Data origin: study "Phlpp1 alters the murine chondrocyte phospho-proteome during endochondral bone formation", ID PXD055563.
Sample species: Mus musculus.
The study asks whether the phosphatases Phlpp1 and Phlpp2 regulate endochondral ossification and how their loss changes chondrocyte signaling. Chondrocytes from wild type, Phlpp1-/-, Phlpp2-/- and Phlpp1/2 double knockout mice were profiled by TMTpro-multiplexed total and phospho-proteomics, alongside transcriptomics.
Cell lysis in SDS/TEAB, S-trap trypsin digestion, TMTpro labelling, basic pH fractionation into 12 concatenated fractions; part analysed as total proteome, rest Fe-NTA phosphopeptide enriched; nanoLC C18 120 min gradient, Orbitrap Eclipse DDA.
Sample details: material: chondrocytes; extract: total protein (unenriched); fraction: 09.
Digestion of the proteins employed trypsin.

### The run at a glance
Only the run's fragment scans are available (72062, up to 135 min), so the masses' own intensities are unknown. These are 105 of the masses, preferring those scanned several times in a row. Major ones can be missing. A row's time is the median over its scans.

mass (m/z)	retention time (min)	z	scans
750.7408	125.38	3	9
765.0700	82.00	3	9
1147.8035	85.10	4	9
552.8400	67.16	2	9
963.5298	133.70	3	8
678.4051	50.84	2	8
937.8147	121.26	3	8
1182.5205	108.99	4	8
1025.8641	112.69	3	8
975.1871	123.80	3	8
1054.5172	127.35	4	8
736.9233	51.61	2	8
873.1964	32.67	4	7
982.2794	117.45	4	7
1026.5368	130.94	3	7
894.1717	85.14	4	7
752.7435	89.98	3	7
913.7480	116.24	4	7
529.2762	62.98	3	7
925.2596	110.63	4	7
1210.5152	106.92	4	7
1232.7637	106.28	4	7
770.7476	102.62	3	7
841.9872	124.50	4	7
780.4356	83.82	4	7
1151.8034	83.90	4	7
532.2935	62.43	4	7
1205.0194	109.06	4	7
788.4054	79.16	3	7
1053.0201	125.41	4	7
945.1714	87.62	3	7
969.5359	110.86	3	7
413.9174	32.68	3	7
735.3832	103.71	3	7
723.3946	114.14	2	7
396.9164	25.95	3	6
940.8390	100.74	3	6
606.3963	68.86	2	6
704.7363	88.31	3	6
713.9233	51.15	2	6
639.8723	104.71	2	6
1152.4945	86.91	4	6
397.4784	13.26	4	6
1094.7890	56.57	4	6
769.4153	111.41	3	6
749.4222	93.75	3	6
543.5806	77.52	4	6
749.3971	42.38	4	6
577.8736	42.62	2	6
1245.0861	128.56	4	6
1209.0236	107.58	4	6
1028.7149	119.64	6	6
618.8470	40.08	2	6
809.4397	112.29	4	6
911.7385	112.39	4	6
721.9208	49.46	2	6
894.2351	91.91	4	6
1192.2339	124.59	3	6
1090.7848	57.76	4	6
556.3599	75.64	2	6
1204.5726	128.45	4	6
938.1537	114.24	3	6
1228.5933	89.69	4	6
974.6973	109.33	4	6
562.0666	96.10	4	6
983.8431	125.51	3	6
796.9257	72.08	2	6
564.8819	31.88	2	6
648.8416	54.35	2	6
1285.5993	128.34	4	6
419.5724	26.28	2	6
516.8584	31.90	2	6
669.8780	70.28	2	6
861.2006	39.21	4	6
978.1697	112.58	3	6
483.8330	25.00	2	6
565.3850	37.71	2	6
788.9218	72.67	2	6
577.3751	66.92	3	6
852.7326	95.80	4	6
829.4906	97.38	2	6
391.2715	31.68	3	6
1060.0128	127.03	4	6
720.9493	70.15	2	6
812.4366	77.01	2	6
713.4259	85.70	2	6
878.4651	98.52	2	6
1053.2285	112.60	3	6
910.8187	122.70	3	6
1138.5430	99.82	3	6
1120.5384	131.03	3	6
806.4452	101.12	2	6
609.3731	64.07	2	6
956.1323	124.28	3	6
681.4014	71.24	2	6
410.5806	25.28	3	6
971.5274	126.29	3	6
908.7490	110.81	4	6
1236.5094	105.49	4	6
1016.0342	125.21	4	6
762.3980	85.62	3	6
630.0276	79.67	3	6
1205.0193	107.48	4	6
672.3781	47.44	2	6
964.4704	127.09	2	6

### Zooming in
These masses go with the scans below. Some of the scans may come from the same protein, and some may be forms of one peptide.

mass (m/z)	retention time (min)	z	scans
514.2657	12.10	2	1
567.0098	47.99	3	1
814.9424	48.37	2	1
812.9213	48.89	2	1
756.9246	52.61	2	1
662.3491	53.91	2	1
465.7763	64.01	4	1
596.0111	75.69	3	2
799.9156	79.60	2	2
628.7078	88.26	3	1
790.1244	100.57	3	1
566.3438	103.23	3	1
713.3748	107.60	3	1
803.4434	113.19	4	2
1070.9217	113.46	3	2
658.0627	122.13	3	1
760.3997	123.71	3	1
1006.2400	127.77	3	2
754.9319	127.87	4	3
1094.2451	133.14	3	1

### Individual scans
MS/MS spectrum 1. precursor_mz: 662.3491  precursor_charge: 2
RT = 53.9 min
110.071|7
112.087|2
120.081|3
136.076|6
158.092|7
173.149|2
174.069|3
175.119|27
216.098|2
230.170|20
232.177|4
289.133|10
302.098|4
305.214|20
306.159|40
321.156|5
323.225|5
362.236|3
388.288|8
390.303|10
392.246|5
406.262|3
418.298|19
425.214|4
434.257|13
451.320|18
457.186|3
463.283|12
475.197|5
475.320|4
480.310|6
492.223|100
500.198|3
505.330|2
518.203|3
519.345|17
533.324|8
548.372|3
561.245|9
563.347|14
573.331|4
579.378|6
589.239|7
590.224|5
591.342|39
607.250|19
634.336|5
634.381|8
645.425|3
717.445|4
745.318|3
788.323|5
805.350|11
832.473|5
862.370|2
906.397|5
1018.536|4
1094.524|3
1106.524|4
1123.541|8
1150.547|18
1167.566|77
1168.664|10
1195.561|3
Assigned peaks:
m/z 112.087: R-17 immonium
m/z 158.092: y1-17
m/z 175.119: y1
m/z 289.133: y2-17
m/z 302.098: internal-N[+0.9840]GE
m/z 305.214: tag ion
m/z 306.159: y2
m/z 390.303: a1
m/z 418.298: b1
m/z 475.197: y4-17
m/z 492.223: y4
m/z 500.198: internal-PTN[+0.9840]GE
m/z 519.345: b2
m/z 589.239: y5-18
m/z 590.224: y5-17
m/z 607.250: y5
m/z 717.445: b4
m/z 788.323: y7-17
m/z 805.350: y7
m/z 832.473: b5
m/z 906.397: y8
m/z 1018.536: b7
Peptide: [+304.2071]-LTPTN[+0.9840]GEMR
Conf.: 99%
Protein: ATP-binding cassette sub-family F member 1 (Abcf1, Q6P542)

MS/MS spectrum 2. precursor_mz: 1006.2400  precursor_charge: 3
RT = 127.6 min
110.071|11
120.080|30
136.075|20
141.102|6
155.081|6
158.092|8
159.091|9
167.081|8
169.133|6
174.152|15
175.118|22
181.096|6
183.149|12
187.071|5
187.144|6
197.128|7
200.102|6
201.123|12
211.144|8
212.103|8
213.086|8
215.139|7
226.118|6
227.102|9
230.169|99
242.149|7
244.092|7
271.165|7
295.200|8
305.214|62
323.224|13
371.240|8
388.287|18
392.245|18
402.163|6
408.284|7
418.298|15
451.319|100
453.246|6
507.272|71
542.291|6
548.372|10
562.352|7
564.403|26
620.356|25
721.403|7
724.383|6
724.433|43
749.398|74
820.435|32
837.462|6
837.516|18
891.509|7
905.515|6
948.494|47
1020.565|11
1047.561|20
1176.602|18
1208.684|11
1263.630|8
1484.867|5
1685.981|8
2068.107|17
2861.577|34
Assigned peaks:
m/z 200.102: internal-AQ
m/z 201.123: internal-SL
m/z 305.214: tag ion
m/z 392.245: b1
m/z 451.319: y1
m/z 507.272: b2
m/z 562.352: internal-K[+304.2071]E
m/z 564.403: y2
m/z 620.356: b3
m/z 721.403: a4
m/z 724.433: y3
m/z 749.398: b4
m/z 820.435: b5
m/z 837.516: y4
m/z 948.494: b6
m/z 1047.561: b7
m/z 1176.602: b8
m/z 1208.684: y7
m/z 1263.630: b9
Peptide: [+304.2071]-SDLEAQVESLK[+304.2071]EELLC[+57.0215]LK[+304.2071]
Conf.: 60%
Lower-ranked matches: [+304.2071]-SDLEAQVESLK[+304.2071]EELIC[+57.0215]LK[+304.2071], 40%

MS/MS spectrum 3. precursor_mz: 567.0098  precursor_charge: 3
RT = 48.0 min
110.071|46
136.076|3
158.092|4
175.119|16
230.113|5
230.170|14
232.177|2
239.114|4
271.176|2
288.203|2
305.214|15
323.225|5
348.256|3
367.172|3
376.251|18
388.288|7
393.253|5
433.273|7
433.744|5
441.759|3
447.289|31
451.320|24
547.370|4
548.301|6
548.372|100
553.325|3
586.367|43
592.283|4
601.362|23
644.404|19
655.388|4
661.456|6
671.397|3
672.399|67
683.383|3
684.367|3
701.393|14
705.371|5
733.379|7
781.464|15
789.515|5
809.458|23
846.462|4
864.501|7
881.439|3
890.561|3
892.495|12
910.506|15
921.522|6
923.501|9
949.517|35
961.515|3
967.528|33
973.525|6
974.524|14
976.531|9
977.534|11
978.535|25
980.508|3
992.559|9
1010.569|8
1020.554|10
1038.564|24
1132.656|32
Assigned peaks:
m/z 110.071: H immonium
m/z 230.113: internal-TGA
m/z 239.114: internal-HT
m/z 305.214: tag ion
m/z 348.256: a1
m/z 367.172: internal-GAHT
m/z 376.251: b1
m/z 447.289: b2
m/z 451.320: y1
m/z 548.372: y2
m/z 601.362: b4
m/z 644.404: a5
m/z 661.456: y3
m/z 672.399: b5
m/z 781.464: a6
m/z 789.515: y5
m/z 809.458: b6
m/z 890.561: y6
m/z 892.495: b7-18
m/z 910.506: b7
m/z 949.517: b8-18
m/z 967.528: b8
m/z 1010.569: a9
m/z 1020.554: b9-18
m/z 1038.564: b9
Peptide: [+304.2071]-AAPGAHTGAIPK[+304.2071]
Conf.: 99%
Protein: Armadillo repeat-containing X-linked protein 2 (Armcx2, Q6A058)

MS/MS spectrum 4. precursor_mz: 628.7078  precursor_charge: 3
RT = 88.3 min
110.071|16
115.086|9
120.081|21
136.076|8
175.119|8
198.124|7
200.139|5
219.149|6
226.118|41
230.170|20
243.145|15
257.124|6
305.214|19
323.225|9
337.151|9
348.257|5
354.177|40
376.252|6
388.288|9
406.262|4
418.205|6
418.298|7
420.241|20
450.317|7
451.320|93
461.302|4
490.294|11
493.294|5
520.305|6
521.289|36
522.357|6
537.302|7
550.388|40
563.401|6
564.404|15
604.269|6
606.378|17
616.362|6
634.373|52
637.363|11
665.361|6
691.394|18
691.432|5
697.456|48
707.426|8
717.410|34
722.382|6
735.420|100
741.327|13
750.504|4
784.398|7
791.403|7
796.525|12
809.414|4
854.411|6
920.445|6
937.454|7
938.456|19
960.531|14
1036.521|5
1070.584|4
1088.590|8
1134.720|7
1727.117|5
Assigned peaks:
m/z 120.081: F immonium
m/z 198.124: internal-PQ-28
m/z 226.118: internal-PQ
m/z 257.124: internal-QQ
m/z 305.214: tag ion
m/z 354.177: internal-PQQ
m/z 420.241: b1
m/z 451.320: y1
m/z 493.294: a2
m/z 521.289: b2
m/z 550.388: y2
m/z 606.378: a3
m/z 616.362: b3-18
m/z 634.373: b3
m/z 697.456: y3
m/z 707.426: a4
m/z 717.410: b4-18
m/z 735.420: b4
m/z 796.525: y4
m/z 960.531: b6
m/z 1070.584: b7-18
m/z 1088.590: b7
Peptide: [+304.2071]-DTITPQQVFVK[+304.2071]
Conf.: 99%
Protein: a variant or close relative of Protein PALS2 (Pals2, Q9JLB0)
Further peaks fit a co-eluting peptide: [+304.2071]-TMQGSEVVSVLK[+304.2071]/3 at m/z 629.37, with b2 537.302, y2 564.404, b3 665.361, b4 722.382, y4 750.504, b5 809.414, b6 938.456

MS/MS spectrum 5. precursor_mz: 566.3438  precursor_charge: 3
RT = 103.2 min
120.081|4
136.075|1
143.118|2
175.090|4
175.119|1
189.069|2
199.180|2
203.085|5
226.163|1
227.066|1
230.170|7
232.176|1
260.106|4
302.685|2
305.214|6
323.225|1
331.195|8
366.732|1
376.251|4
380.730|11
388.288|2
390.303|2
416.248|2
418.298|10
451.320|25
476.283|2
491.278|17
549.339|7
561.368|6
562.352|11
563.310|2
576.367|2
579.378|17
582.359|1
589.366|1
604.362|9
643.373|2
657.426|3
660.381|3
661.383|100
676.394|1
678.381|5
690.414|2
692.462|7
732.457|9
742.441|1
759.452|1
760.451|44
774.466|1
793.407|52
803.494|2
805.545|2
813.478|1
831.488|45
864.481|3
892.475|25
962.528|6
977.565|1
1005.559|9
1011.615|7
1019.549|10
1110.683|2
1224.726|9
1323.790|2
Assigned peaks:
m/z 226.163: y1^2
m/z 305.214: tag ion
m/z 390.303: a1
m/z 418.298: b1
m/z 451.320: y1
m/z 549.339: b2
m/z 561.368: y2-18
m/z 562.352: y2-17
m/z 579.378: y2
m/z 678.381: b3
m/z 692.462: y3
m/z 793.407: b4
m/z 805.545: y4
m/z 864.481: a5
m/z 892.475: b5
m/z 977.565: a6
m/z 1005.559: b6
Peptide: [+304.2071]-LMEDVLIQK[+304.2071]
Conf.: 99%
Protein: Inactive glycosyltransferase 25 family member 3 (Cercam, A3KGW5)

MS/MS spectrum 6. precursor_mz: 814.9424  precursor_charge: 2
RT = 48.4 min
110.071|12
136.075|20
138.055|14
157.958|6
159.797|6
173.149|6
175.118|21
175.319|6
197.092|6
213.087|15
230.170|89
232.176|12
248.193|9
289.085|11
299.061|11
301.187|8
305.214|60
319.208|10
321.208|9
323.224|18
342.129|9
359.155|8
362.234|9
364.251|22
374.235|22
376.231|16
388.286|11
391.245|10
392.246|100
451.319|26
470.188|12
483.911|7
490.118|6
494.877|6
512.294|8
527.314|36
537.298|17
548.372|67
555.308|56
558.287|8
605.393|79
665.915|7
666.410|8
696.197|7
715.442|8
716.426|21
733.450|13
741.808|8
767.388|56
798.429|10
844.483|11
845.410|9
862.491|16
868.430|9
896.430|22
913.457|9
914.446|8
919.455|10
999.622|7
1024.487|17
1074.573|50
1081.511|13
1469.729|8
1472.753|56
Assigned peaks:
m/z 136.075: Y immonium
m/z 213.087: internal-PD
m/z 305.214: tag ion
m/z 342.129: internal-PDE
m/z 364.251: a1
m/z 392.246: b1
m/z 451.319: y1
m/z 470.188: internal-PDEQ
m/z 527.314: a2
m/z 537.298: b2-18
m/z 548.372: y2
m/z 555.308: b2
m/z 605.393: y3
m/z 715.442: y4-18
m/z 716.426: y4-17
m/z 733.450: y4
m/z 767.388: b4
m/z 844.483: y5-18
m/z 862.491: y5
m/z 868.430: a5
m/z 896.430: b5
m/z 1024.487: b6
m/z 1074.573: y7
m/z 1081.511: b7
Peptide: [+304.2071]-SYPDEQGPK[+304.2071]
Conf.: 99%
Protein: Inactive glycosyltransferase 25 family member 3 (Cercam, A3KGW5)

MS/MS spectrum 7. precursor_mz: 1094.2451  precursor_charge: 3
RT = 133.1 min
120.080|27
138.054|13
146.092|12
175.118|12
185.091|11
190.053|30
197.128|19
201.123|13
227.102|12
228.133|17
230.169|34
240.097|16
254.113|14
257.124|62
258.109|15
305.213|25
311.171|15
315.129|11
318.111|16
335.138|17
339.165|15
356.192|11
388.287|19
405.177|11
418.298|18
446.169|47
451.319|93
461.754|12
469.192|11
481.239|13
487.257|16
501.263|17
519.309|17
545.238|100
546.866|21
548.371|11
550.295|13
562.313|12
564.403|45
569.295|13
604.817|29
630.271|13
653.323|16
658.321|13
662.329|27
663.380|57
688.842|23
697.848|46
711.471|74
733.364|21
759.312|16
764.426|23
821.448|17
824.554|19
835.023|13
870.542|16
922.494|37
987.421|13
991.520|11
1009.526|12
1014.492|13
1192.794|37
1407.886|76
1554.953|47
Assigned peaks:
m/z 120.080: F immonium
m/z 190.053: b1
m/z 240.097: internal-GAE-18
m/z 254.113: b2-64
m/z 258.109: internal-GAE
m/z 305.213: tag ion
m/z 318.111: b2
m/z 356.192: internal-QQV
m/z 446.169: b3
m/z 451.319: y1
m/z 481.239: b4-64
m/z 545.238: b4
m/z 564.403: y2
m/z 658.321: b5
m/z 711.471: y3
m/z 824.554: y4
m/z 1014.492: b8
Peptide: [+42.0106]-M[+15.9949]QQVLENLTELPSSTGAEEIDLIFLK[+304.2071]
Conf.: 90%
Protein: Protein PALS2 (Pals2, Q9JLB0)

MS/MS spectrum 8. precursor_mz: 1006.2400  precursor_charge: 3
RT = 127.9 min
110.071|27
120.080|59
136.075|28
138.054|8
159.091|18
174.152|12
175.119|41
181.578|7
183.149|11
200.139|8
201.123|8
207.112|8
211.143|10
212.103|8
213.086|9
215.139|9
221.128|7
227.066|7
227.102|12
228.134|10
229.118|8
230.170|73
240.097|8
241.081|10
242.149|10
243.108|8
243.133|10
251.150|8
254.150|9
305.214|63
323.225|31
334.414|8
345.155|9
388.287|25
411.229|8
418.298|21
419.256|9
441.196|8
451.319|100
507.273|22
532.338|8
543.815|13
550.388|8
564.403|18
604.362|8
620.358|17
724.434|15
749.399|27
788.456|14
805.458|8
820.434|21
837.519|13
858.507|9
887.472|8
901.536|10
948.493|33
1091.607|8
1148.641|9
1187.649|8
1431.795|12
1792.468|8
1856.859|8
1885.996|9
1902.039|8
Assigned peaks:
m/z 305.214: tag ion
m/z 451.319: y1
m/z 507.273: b2
m/z 564.403: y2
m/z 620.358: b3
m/z 724.434: y3
m/z 749.399: b4
m/z 820.434: b5
m/z 837.519: y4
m/z 948.493: b6
Peptide: [+304.2071]-SDLEAQVESLK[+304.2071]EELLC[+57.0215]LK[+304.2071]
Conf.: 60%
Lower-ranked matches: [+304.2071]-SDLEAQVESLK[+304.2071]EELIC[+57.0215]LK[+304.2071], 40%

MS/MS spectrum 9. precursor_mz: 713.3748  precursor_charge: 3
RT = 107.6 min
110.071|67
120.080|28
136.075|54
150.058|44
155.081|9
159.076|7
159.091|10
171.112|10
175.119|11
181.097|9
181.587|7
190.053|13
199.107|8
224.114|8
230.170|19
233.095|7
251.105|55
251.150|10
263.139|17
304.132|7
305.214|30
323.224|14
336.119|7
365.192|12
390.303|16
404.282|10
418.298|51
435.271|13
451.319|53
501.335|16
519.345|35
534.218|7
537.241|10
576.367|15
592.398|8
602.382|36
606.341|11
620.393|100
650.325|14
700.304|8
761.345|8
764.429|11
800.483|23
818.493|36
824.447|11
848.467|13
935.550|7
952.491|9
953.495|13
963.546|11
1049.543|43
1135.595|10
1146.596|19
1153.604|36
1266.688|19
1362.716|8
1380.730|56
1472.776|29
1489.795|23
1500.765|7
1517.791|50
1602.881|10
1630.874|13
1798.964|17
Assigned peaks:
m/z 110.071: H immonium
m/z 136.075: Y immonium
m/z 150.058: y1
m/z 159.076: internal-SA
m/z 171.112: internal-TP-28
m/z 181.097: internal-TP-18
m/z 199.107: internal-TP
m/z 233.095: y2-18
m/z 251.105: y2
m/z 251.150: internal-HL
m/z 304.132: y3-18
m/z 305.214: tag ion
m/z 336.119: internal-YGD
m/z 365.192: internal-LNH
m/z 390.303: a1
m/z 418.298: b1
m/z 501.335: b2-18
m/z 519.345: b2
m/z 534.218: internal-PTYGD
m/z 592.398: a3
m/z 602.382: b3-18
m/z 620.393: b3
m/z 800.483: b5-18
m/z 818.493: b5
m/z 963.546: b6-18
m/z 1135.595: b8-18
m/z 1153.604: b8
m/z 1266.688: b9
m/z 1362.716: b10-18
m/z 1380.730: b10
m/z 1489.795: a11
m/z 1500.765: b11-17
m/z 1517.791: b11
m/z 1602.881: a12
m/z 1630.874: b12
m/z 1798.964: b14-18
Peptide: [+304.2071]-LTTPTYGDLNHLVSATM
Conf.: 99%
Protein: Tubulin beta-2A chain (Tubb2a, Q7TMM9) (or a close relative)

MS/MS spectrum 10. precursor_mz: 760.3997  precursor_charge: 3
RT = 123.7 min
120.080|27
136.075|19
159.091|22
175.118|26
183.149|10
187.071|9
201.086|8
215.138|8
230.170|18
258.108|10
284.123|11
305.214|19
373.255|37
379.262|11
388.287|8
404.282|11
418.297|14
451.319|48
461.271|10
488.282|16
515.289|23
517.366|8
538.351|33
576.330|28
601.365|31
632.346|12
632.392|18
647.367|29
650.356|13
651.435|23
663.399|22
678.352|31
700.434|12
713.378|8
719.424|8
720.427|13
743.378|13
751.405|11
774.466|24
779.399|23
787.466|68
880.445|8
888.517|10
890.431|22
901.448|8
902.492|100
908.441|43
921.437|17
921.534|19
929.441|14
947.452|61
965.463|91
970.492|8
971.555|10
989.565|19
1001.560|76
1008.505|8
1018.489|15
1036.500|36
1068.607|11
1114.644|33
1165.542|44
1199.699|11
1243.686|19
Assigned peaks:
m/z 136.075: Y immonium
m/z 175.118: y1
m/z 187.071: internal-EG
m/z 201.086: internal-AE
m/z 258.108: internal-EGA
m/z 305.214: tag ion
m/z 373.255: y3
m/z 488.282: y4
m/z 515.289: b2
m/z 601.365: y5
m/z 650.356: a3
m/z 678.352: b3
m/z 700.434: y6
m/z 751.405: a4
m/z 779.399: b4
m/z 787.466: y7
m/z 880.445: a5
m/z 890.431: b5-18
m/z 902.492: y8
m/z 908.441: b5
m/z 947.452: b6-18
m/z 965.463: b6
m/z 1001.560: y9
m/z 1008.505: a7
m/z 1018.489: b7-18
m/z 1036.500: b7
m/z 1114.644: y10
m/z 1165.542: b8
m/z 1243.686: y11
Peptide: [+304.2071]-GH[+15.9949]YTEGAELVDSVLDVVR
Conf.: 75%
Protein: Tubulin beta-2A chain (Tubb2a, Q7TMM9) (or a close relative), if the peptide is right

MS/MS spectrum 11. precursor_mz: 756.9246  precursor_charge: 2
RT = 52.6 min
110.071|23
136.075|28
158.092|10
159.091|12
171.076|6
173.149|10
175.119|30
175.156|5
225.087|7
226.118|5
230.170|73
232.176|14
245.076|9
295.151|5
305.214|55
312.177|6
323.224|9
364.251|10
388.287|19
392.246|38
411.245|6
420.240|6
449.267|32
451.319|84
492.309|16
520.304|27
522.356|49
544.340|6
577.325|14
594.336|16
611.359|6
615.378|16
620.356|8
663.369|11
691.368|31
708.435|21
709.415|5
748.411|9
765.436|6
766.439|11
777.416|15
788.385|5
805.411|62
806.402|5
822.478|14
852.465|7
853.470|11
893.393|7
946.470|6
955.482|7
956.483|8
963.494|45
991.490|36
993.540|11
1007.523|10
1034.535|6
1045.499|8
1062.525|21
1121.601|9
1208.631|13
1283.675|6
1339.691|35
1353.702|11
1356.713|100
Assigned peaks:
m/z 159.091: W immonium
m/z 305.214: tag ion
m/z 364.251: a1
m/z 392.246: b1
m/z 449.267: b2
m/z 451.319: y1
m/z 492.309: a3
m/z 520.304: b3
m/z 522.356: y2
m/z 577.325: b4
m/z 663.369: a5
m/z 691.368: b5
m/z 708.435: y3
m/z 748.411: precursor-17^2
m/z 777.416: a6
m/z 788.385: b6-17
m/z 805.411: b6
m/z 822.478: y4
m/z 963.494: a7
m/z 991.490: b7
m/z 993.540: y6
m/z 1034.535: a8
m/z 1045.499: b8-17
m/z 1062.525: b8
m/z 1121.601: y8
Peptide: [+304.2071]-SGAGNNWAK[+304.2071]
Conf.: 99%
Protein: Tubulin beta-2A chain (Tubb2a, Q7TMM9) (or a close relative)

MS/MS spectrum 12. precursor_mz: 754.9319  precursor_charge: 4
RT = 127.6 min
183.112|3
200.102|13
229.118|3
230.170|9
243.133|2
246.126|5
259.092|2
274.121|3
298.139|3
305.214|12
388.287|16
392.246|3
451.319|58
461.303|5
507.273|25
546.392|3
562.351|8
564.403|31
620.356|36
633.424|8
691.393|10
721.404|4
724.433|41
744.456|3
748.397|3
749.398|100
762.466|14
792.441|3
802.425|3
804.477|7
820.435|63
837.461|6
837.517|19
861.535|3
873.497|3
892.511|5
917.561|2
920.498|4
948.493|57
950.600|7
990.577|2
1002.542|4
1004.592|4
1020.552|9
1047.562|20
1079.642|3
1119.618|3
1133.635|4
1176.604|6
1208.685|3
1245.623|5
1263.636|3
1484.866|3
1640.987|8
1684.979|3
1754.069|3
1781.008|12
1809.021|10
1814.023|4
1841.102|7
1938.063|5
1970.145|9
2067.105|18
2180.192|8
Assigned peaks:
m/z 200.102: internal-AQ
m/z 229.118: internal-DL
m/z 243.133: internal-LE
m/z 246.126: internal-LC[+57.0215]-28
m/z 259.092: internal-EE
m/z 274.121: internal-LC[+57.0215]
m/z 305.214: tag ion
m/z 392.246: b1
m/z 451.319: y1
m/z 507.273: b2
m/z 546.392: y2-18
m/z 562.351: internal-K[+304.2071]E
m/z 564.403: y2
m/z 620.356: b3
m/z 633.424: internal-SLK[+304.2071]
m/z 691.393: internal-K[+304.2071]EE
m/z 721.404: a4
m/z 724.433: y3
m/z 749.398: b4
m/z 762.466: internal-ESLK[+304.2071]
m/z 792.441: a5
m/z 802.425: b5-18
m/z 804.477: internal-LK[+304.2071]EE
m/z 820.435: b5
m/z 837.517: y4
m/z 920.498: a6
m/z 948.493: b6
m/z 950.600: y5
m/z 1047.562: b7
m/z 1079.642: y6
m/z 1176.604: b8
m/z 1208.685: y7
m/z 1245.623: b9-18
m/z 1263.636: b9
m/z 1640.987: y8
m/z 1754.069: y9
m/z 1809.021: b11
m/z 1841.102: y10
m/z 1938.063: b12
m/z 1970.145: y11
m/z 2067.105: b13
m/z 2180.192: b14
Peptide: [+304.2071]-SDLEAQVESLK[+304.2071]EELLC[+57.0215]LK[+304.2071]
Conf.: 60%
Lower-ranked matches: [+304.2071]-SDLEAQVESLK[+304.2071]EELIC[+57.0215]LK[+304.2071], 40%

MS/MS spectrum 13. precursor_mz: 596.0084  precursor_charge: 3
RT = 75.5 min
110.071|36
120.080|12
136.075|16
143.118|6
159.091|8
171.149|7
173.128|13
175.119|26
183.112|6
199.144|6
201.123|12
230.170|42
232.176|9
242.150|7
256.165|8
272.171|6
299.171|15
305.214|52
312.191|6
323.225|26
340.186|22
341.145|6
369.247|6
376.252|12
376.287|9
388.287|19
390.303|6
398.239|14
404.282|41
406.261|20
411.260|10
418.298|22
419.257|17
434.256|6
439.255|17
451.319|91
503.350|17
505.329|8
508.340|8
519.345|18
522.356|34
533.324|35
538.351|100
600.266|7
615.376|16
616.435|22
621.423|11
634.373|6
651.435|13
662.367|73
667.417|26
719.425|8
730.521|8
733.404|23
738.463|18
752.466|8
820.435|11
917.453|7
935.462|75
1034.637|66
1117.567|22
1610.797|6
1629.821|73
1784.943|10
Assigned peaks:
m/z 305.214: tag ion
m/z 376.287: a1
m/z 404.282: b1
m/z 451.319: y1
m/z 505.329: a2
m/z 533.324: b2
m/z 538.351: y2
m/z 634.373: a3
m/z 651.435: y3
m/z 662.367: b3
m/z 733.404: b4
m/z 738.463: y4
m/z 820.435: b5
m/z 917.453: b6-18
m/z 935.462: b6
m/z 1117.567: b8-18
Peptide: [+304.2071]-VEEASDLSISK[+304.2071]
Conf.: 99%
Protein: Kinesin-like protein KIF11 (Kif11, Q6P9P6)

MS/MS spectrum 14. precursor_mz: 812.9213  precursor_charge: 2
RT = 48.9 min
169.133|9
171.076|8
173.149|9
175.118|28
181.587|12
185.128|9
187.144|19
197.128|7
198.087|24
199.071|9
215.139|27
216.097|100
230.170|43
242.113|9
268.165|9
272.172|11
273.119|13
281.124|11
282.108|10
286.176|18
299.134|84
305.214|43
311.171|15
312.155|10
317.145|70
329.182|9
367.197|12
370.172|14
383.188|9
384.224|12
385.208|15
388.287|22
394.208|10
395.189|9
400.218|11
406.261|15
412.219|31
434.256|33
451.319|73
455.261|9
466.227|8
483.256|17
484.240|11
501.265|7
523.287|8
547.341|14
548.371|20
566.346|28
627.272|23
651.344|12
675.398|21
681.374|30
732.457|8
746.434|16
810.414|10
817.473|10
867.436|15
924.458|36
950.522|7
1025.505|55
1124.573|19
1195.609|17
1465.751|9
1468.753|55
Assigned peaks:
m/z 185.128: internal-LA
m/z 187.144: internal-TL-28
m/z 197.128: internal-TL-18
m/z 198.087: b2-18
m/z 199.071: b2-17
m/z 215.139: internal-TL
m/z 216.097: b2
m/z 268.165: internal-TLA-18
m/z 286.176: internal-TLA
m/z 299.134: b3-18
m/z 305.214: tag ion
m/z 311.171: internal-NTL-18
m/z 317.145: b3
m/z 329.182: internal-NTL
m/z 400.218: internal-NTLA
m/z 412.219: b4-18
m/z 451.319: y1
m/z 483.256: b5-18
m/z 484.240: b5-17
m/z 501.265: b5
m/z 566.346: y2
m/z 681.374: y3
m/z 810.414: y4
m/z 867.436: y5
m/z 924.458: y6
m/z 1025.505: y7
m/z 1124.573: y8
m/z 1195.609: y9
Peptide: TNTLAVTGGEDDK[+304.2071]
Conf.: 99%
Protein: Angio-associated migratory cell protein (Aamp, J3QN89)

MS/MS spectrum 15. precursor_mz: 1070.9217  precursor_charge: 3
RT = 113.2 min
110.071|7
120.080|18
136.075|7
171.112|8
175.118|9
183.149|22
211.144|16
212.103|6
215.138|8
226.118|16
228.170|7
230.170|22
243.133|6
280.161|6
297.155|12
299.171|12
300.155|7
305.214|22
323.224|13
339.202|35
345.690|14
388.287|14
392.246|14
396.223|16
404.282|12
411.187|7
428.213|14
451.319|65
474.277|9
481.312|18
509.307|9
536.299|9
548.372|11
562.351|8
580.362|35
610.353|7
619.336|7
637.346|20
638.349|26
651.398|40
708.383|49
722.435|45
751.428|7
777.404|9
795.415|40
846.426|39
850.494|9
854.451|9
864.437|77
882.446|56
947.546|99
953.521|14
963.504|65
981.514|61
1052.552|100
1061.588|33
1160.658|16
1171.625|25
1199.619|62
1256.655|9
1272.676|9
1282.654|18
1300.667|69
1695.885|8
Assigned peaks:
m/z 120.080: F immonium
m/z 171.112: internal-VA
m/z 183.149: internal-PL-28
m/z 211.144: internal-PL
m/z 212.103: internal-NP
m/z 215.138: internal-LE-28
m/z 226.118: internal-PQ
m/z 243.133: internal-LE
m/z 297.155: internal-PQA
m/z 299.171: internal-LQG
m/z 300.155: internal-GLE
m/z 305.214: tag ion
m/z 339.202: internal-PLQ
m/z 392.246: b1
m/z 396.223: internal-PLQG
m/z 428.213: internal-QGLE
m/z 451.319: y1
m/z 474.277: y6^2
m/z 509.307: internal-PLQGL
m/z 536.299: b3
m/z 562.351: y2-18
m/z 580.362: y2
m/z 619.336: b4-18
m/z 637.346: b4
m/z 638.349: internal-PLQGLE
m/z 651.398: y3
m/z 708.383: b5
m/z 722.435: y4
m/z 777.404: b6-18
m/z 795.415: b6
m/z 850.494: y5
m/z 854.451: a7
m/z 864.437: b7-18
m/z 882.446: b7
m/z 947.546: y6
m/z 953.521: a8
m/z 963.504: b8-18
m/z 981.514: b8
m/z 1052.552: b9
m/z 1061.588: y7
m/z 1160.658: y8
m/z 1171.625: a10
m/z 1199.619: b10
m/z 1272.676: a11
m/z 1282.654: b11-18
m/z 1300.667: b11
m/z 1695.885: b15
Peptide: [+304.2071]-SSGTASSVAFTPLQGLEIVNPQAAEK[+304.2071]
Conf.: 99%
Protein: U4/U6 small nuclear ribonucleoprotein Prp31 (Prpf31, Q8CCF0)

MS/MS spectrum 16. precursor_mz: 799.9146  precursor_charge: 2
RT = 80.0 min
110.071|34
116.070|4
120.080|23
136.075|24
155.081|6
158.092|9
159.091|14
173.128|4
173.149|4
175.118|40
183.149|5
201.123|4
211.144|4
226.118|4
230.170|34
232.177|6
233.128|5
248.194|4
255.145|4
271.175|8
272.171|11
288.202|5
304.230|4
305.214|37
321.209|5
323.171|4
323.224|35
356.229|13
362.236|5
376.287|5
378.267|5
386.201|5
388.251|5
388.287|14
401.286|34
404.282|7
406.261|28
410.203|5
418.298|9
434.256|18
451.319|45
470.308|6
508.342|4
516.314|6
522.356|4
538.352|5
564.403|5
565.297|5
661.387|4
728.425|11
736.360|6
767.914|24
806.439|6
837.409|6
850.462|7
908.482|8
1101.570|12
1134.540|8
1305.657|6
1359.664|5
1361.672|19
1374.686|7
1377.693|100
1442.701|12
Assigned peaks:
m/z 158.092: y1-17
m/z 175.118: y1
m/z 271.175: y2-17
m/z 288.202: y2
m/z 305.214: tag ion
m/z 323.171: y5-18^2
m/z 401.286: y3
m/z 406.261: a1
m/z 434.256: b1
m/z 516.314: y4
m/z 565.297: b2
m/z 736.360: b4
m/z 767.914: precursor-64^2
m/z 837.409: b5
m/z 1101.570: y10-64
m/z 1134.540: b8-64
Peptide: [+304.2071]-EMGNTVM[+15.9949]DIIR
Conf.: 99%
Protein: CD82 antigen (Cd82, P40237)

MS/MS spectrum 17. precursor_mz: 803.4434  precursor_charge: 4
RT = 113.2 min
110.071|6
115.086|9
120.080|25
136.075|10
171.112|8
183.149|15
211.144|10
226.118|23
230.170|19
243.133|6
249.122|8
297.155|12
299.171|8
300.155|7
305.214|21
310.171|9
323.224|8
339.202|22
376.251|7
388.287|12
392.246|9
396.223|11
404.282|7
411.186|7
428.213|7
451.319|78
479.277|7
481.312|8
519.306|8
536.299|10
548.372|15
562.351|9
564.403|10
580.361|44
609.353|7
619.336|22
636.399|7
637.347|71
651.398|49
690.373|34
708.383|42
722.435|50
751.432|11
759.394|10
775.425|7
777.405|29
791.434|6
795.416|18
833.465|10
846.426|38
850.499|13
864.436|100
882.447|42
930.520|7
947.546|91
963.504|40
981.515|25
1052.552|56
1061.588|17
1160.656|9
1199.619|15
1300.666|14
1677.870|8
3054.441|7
Same neutral mass as scan 15, in a different charge state and at about the same time. Shared peaks include that scan's y1, y2, y3, y4, y5, y6, y7 and y8.
Assigned peaks:
m/z 120.080: F immonium
m/z 171.112: internal-VA
m/z 183.149: internal-PL-28
m/z 211.144: internal-PL
m/z 226.118: internal-PQ
m/z 243.133: internal-LE
m/z 249.122: internal-FT
m/z 297.155: internal-PQA
m/z 299.171: internal-LQG
m/z 300.155: internal-GLE
m/z 305.214: tag ion
m/z 339.202: internal-PLQ
m/z 392.246: b1
m/z 396.223: internal-PLQG
m/z 428.213: internal-QGLE
m/z 451.319: y1
m/z 479.277: b2
m/z 536.299: b3
m/z 562.351: y2-18
m/z 580.361: y2
m/z 609.353: a4
m/z 619.336: b4-18
m/z 637.347: b4
m/z 651.398: y3
m/z 690.373: b5-18
m/z 708.383: b5
m/z 722.435: y4
m/z 777.405: b6-18
m/z 795.416: b6
m/z 833.465: y5-17
m/z 850.499: y5
m/z 864.436: b7-18
m/z 882.447: b7
m/z 930.520: y6-17
m/z 947.546: y6
m/z 963.504: b8-18
m/z 981.515: b8
m/z 1052.552: b9
m/z 1061.588: y7
m/z 1160.656: y8
m/z 1199.619: b10
m/z 1300.666: b11
m/z 1677.870: b15-18
Peptide: [+304.2071]-SSGTASSVAFTPLQGLEIVNPQAAEK[+304.2071]
Conf.: 99%
Protein: U4/U6 small nuclear ribonucleoprotein Prp31 (Prpf31, Q8CCF0)

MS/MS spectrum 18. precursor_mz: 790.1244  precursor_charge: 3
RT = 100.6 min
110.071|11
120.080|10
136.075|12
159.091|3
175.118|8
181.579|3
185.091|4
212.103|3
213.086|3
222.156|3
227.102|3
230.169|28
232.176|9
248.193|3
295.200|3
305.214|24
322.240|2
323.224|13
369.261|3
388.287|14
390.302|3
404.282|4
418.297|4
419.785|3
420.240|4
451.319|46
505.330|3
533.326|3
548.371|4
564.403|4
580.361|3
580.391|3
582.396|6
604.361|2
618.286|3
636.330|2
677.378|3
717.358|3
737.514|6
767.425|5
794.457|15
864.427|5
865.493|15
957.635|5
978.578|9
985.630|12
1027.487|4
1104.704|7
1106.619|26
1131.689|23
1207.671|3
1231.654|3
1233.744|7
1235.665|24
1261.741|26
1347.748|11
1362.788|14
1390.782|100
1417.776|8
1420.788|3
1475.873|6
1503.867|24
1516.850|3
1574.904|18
Assigned peaks:
m/z 120.080: F immonium
m/z 305.214: tag ion
m/z 369.261: b1^2
m/z 419.785: b2^2
m/z 451.319: y1
m/z 677.378: y3-18
m/z 737.514: b1
m/z 794.457: y4
m/z 865.493: y5
m/z 957.635: a3
m/z 978.578: y6
m/z 985.630: b3
m/z 1233.744: a5
m/z 1261.741: b5
m/z 1362.788: a6
m/z 1390.782: b6
m/z 1475.873: a7
m/z 1503.867: b7
m/z 1574.904: b8
Peptide: [+304.2071]-K[+304.2071]TFFEELAVEDK[+304.2071]
Conf.: 99%
Protein: ATP-binding cassette sub-family F member 1 (Abcf1, Q6P542)

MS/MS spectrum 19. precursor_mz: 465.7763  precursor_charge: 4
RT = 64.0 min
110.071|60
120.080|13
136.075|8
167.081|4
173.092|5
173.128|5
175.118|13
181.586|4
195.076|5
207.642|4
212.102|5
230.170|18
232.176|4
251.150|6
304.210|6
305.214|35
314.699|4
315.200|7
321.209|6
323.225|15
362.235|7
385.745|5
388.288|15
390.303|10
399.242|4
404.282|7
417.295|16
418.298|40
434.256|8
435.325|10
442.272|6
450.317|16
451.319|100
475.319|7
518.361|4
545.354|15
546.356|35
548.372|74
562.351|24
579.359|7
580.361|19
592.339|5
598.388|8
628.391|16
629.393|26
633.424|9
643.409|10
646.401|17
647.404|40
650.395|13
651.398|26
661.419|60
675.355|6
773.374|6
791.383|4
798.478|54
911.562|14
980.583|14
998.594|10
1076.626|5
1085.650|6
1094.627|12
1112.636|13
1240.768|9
Assigned peaks:
m/z 110.071: H immonium
m/z 251.150: internal-HI
m/z 305.214: tag ion
m/z 362.235: b1
m/z 451.319: y1
m/z 475.319: b2
m/z 548.372: y2
m/z 562.351: b3
m/z 592.339: b9^2
m/z 633.424: a4
m/z 643.409: b4-18
m/z 661.419: b4
m/z 798.478: b5
m/z 911.562: b6
m/z 980.583: b7-18
m/z 998.594: b7
m/z 1094.627: b8-18
m/z 1112.636: b8
Peptide: [+304.2071]-GISVHISNAEPK[+304.2071]
Conf.: 99%
Protein: TAR DNA-binding protein 43 (Tardbp, Q921F2)

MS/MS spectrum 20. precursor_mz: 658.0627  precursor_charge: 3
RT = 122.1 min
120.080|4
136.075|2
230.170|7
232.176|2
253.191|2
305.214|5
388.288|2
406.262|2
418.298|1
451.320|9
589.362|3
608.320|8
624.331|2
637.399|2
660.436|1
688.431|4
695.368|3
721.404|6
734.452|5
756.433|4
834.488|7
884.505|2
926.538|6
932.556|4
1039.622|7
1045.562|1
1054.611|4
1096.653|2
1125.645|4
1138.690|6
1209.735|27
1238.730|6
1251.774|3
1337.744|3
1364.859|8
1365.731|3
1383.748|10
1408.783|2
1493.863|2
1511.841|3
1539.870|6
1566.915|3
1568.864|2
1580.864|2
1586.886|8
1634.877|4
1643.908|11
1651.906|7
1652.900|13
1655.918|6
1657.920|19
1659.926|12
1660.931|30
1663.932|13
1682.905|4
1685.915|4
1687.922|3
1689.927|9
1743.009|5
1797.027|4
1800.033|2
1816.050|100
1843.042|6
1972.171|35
Assigned peaks: none
Peptide: unidentified

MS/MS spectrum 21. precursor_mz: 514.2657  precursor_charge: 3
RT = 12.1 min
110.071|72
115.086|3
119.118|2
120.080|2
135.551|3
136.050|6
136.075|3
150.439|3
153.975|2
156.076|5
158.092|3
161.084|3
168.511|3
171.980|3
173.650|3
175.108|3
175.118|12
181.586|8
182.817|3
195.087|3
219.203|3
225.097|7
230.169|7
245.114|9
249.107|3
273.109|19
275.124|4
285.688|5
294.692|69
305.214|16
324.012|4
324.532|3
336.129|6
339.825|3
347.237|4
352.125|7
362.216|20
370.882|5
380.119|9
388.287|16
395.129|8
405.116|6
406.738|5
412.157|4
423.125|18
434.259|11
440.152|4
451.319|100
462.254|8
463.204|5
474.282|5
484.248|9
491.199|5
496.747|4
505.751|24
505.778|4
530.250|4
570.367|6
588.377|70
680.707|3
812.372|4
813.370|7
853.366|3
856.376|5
Assigned peaks: none
Peptide: unknown

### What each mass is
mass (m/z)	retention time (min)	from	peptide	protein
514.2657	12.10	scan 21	not assigned	-
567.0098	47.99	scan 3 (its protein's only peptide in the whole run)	[+304.2071]-AAPGAHTGAIPK[+304.2071]	Armcx2 (rests on one peptide)
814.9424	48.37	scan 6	[+304.2071]-SYPDEQGPK[+304.2071]	Cercam
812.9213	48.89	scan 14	TNTLAVTGGEDDK[+304.2071]	Aamp
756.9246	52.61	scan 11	[+304.2071]-SGAGNNWAK[+304.2071]	Tubb2a (or a close relative)
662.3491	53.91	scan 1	[+304.2071]-LTPTN[+0.9840]GEMR	Abcf1
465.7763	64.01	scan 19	[+304.2071]-GISVHISNAEPK[+304.2071]	Tardbp
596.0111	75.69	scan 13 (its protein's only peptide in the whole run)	[+304.2071]-VEEASDLSISK[+304.2071]	Kif11 (rests on one peptide)
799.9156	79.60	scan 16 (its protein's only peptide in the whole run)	[+304.2071]-EMGNTVM[+15.9949]DIIR	Cd82 (rests on one peptide)
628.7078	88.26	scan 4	[+304.2071]-DTITPQQVFVK[+304.2071]	a variant or close relative of Pals2
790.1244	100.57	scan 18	[+304.2071]-K[+304.2071]TFFEELAVEDK[+304.2071]	Abcf1
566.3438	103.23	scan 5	[+304.2071]-LMEDVLIQK[+304.2071]	Cercam
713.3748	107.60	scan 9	[+304.2071]-LTTPTYGDLNHLVSATM	Tubb2a (or a close relative)
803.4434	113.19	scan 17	[+304.2071]-SSGTASSVAFTPLQGLEIVNPQAAEK[+304.2071]	Prpf31
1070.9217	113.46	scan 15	[+304.2071]-SSGTASSVAFTPLQGLEIVNPQAAEK[+304.2071]	Prpf31
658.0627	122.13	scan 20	not assigned	-
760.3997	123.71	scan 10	[+304.2071]-GH[+15.9949]YTEGAELVDSVLDVVR (uncertain)	Tubb2a (or a close relative), if the peptide is right
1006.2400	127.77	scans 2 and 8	[+304.2071]-SDLEAQVESLK[+304.2071]EELLC[+57.0215]LK[+304.2071] (I or L uncertain)	-
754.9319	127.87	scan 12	[+304.2071]-SDLEAQVESLK[+304.2071]EELLC[+57.0215]LK[+304.2071] (I or L uncertain)	-
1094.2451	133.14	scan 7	[+42.0106]-M[+15.9949]QQVLENLTELPSSTGAEEIDLIFLK[+304.2071]	Pals2

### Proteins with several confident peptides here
- Scans 1 and 18: 2 peptides of ATP-binding cassette sub-family F member 1 (Abcf1, Q6P542). These scans cover residues 39-50 and 667-675 of its 837 residues.
- Scans 4 and 7: 2 peptides of Protein PALS2 (Pals2, Q9JLB0) or of its close relatives.
- Scans 5 and 6: 2 peptides of Inactive glycosyltransferase 25 family member 3 (Cercam, A3KGW5). These scans cover residues 101-109 and 427-435 of its 592 residues.
- Scans 9 and 11: 2 peptides of Tubulin beta-2A chain (Tubb2a, Q7TMM9). These scans cover residues 95-103 and 217-233 of its 445 residues. Each could also come from a close relative. Scan 10 may belong here too.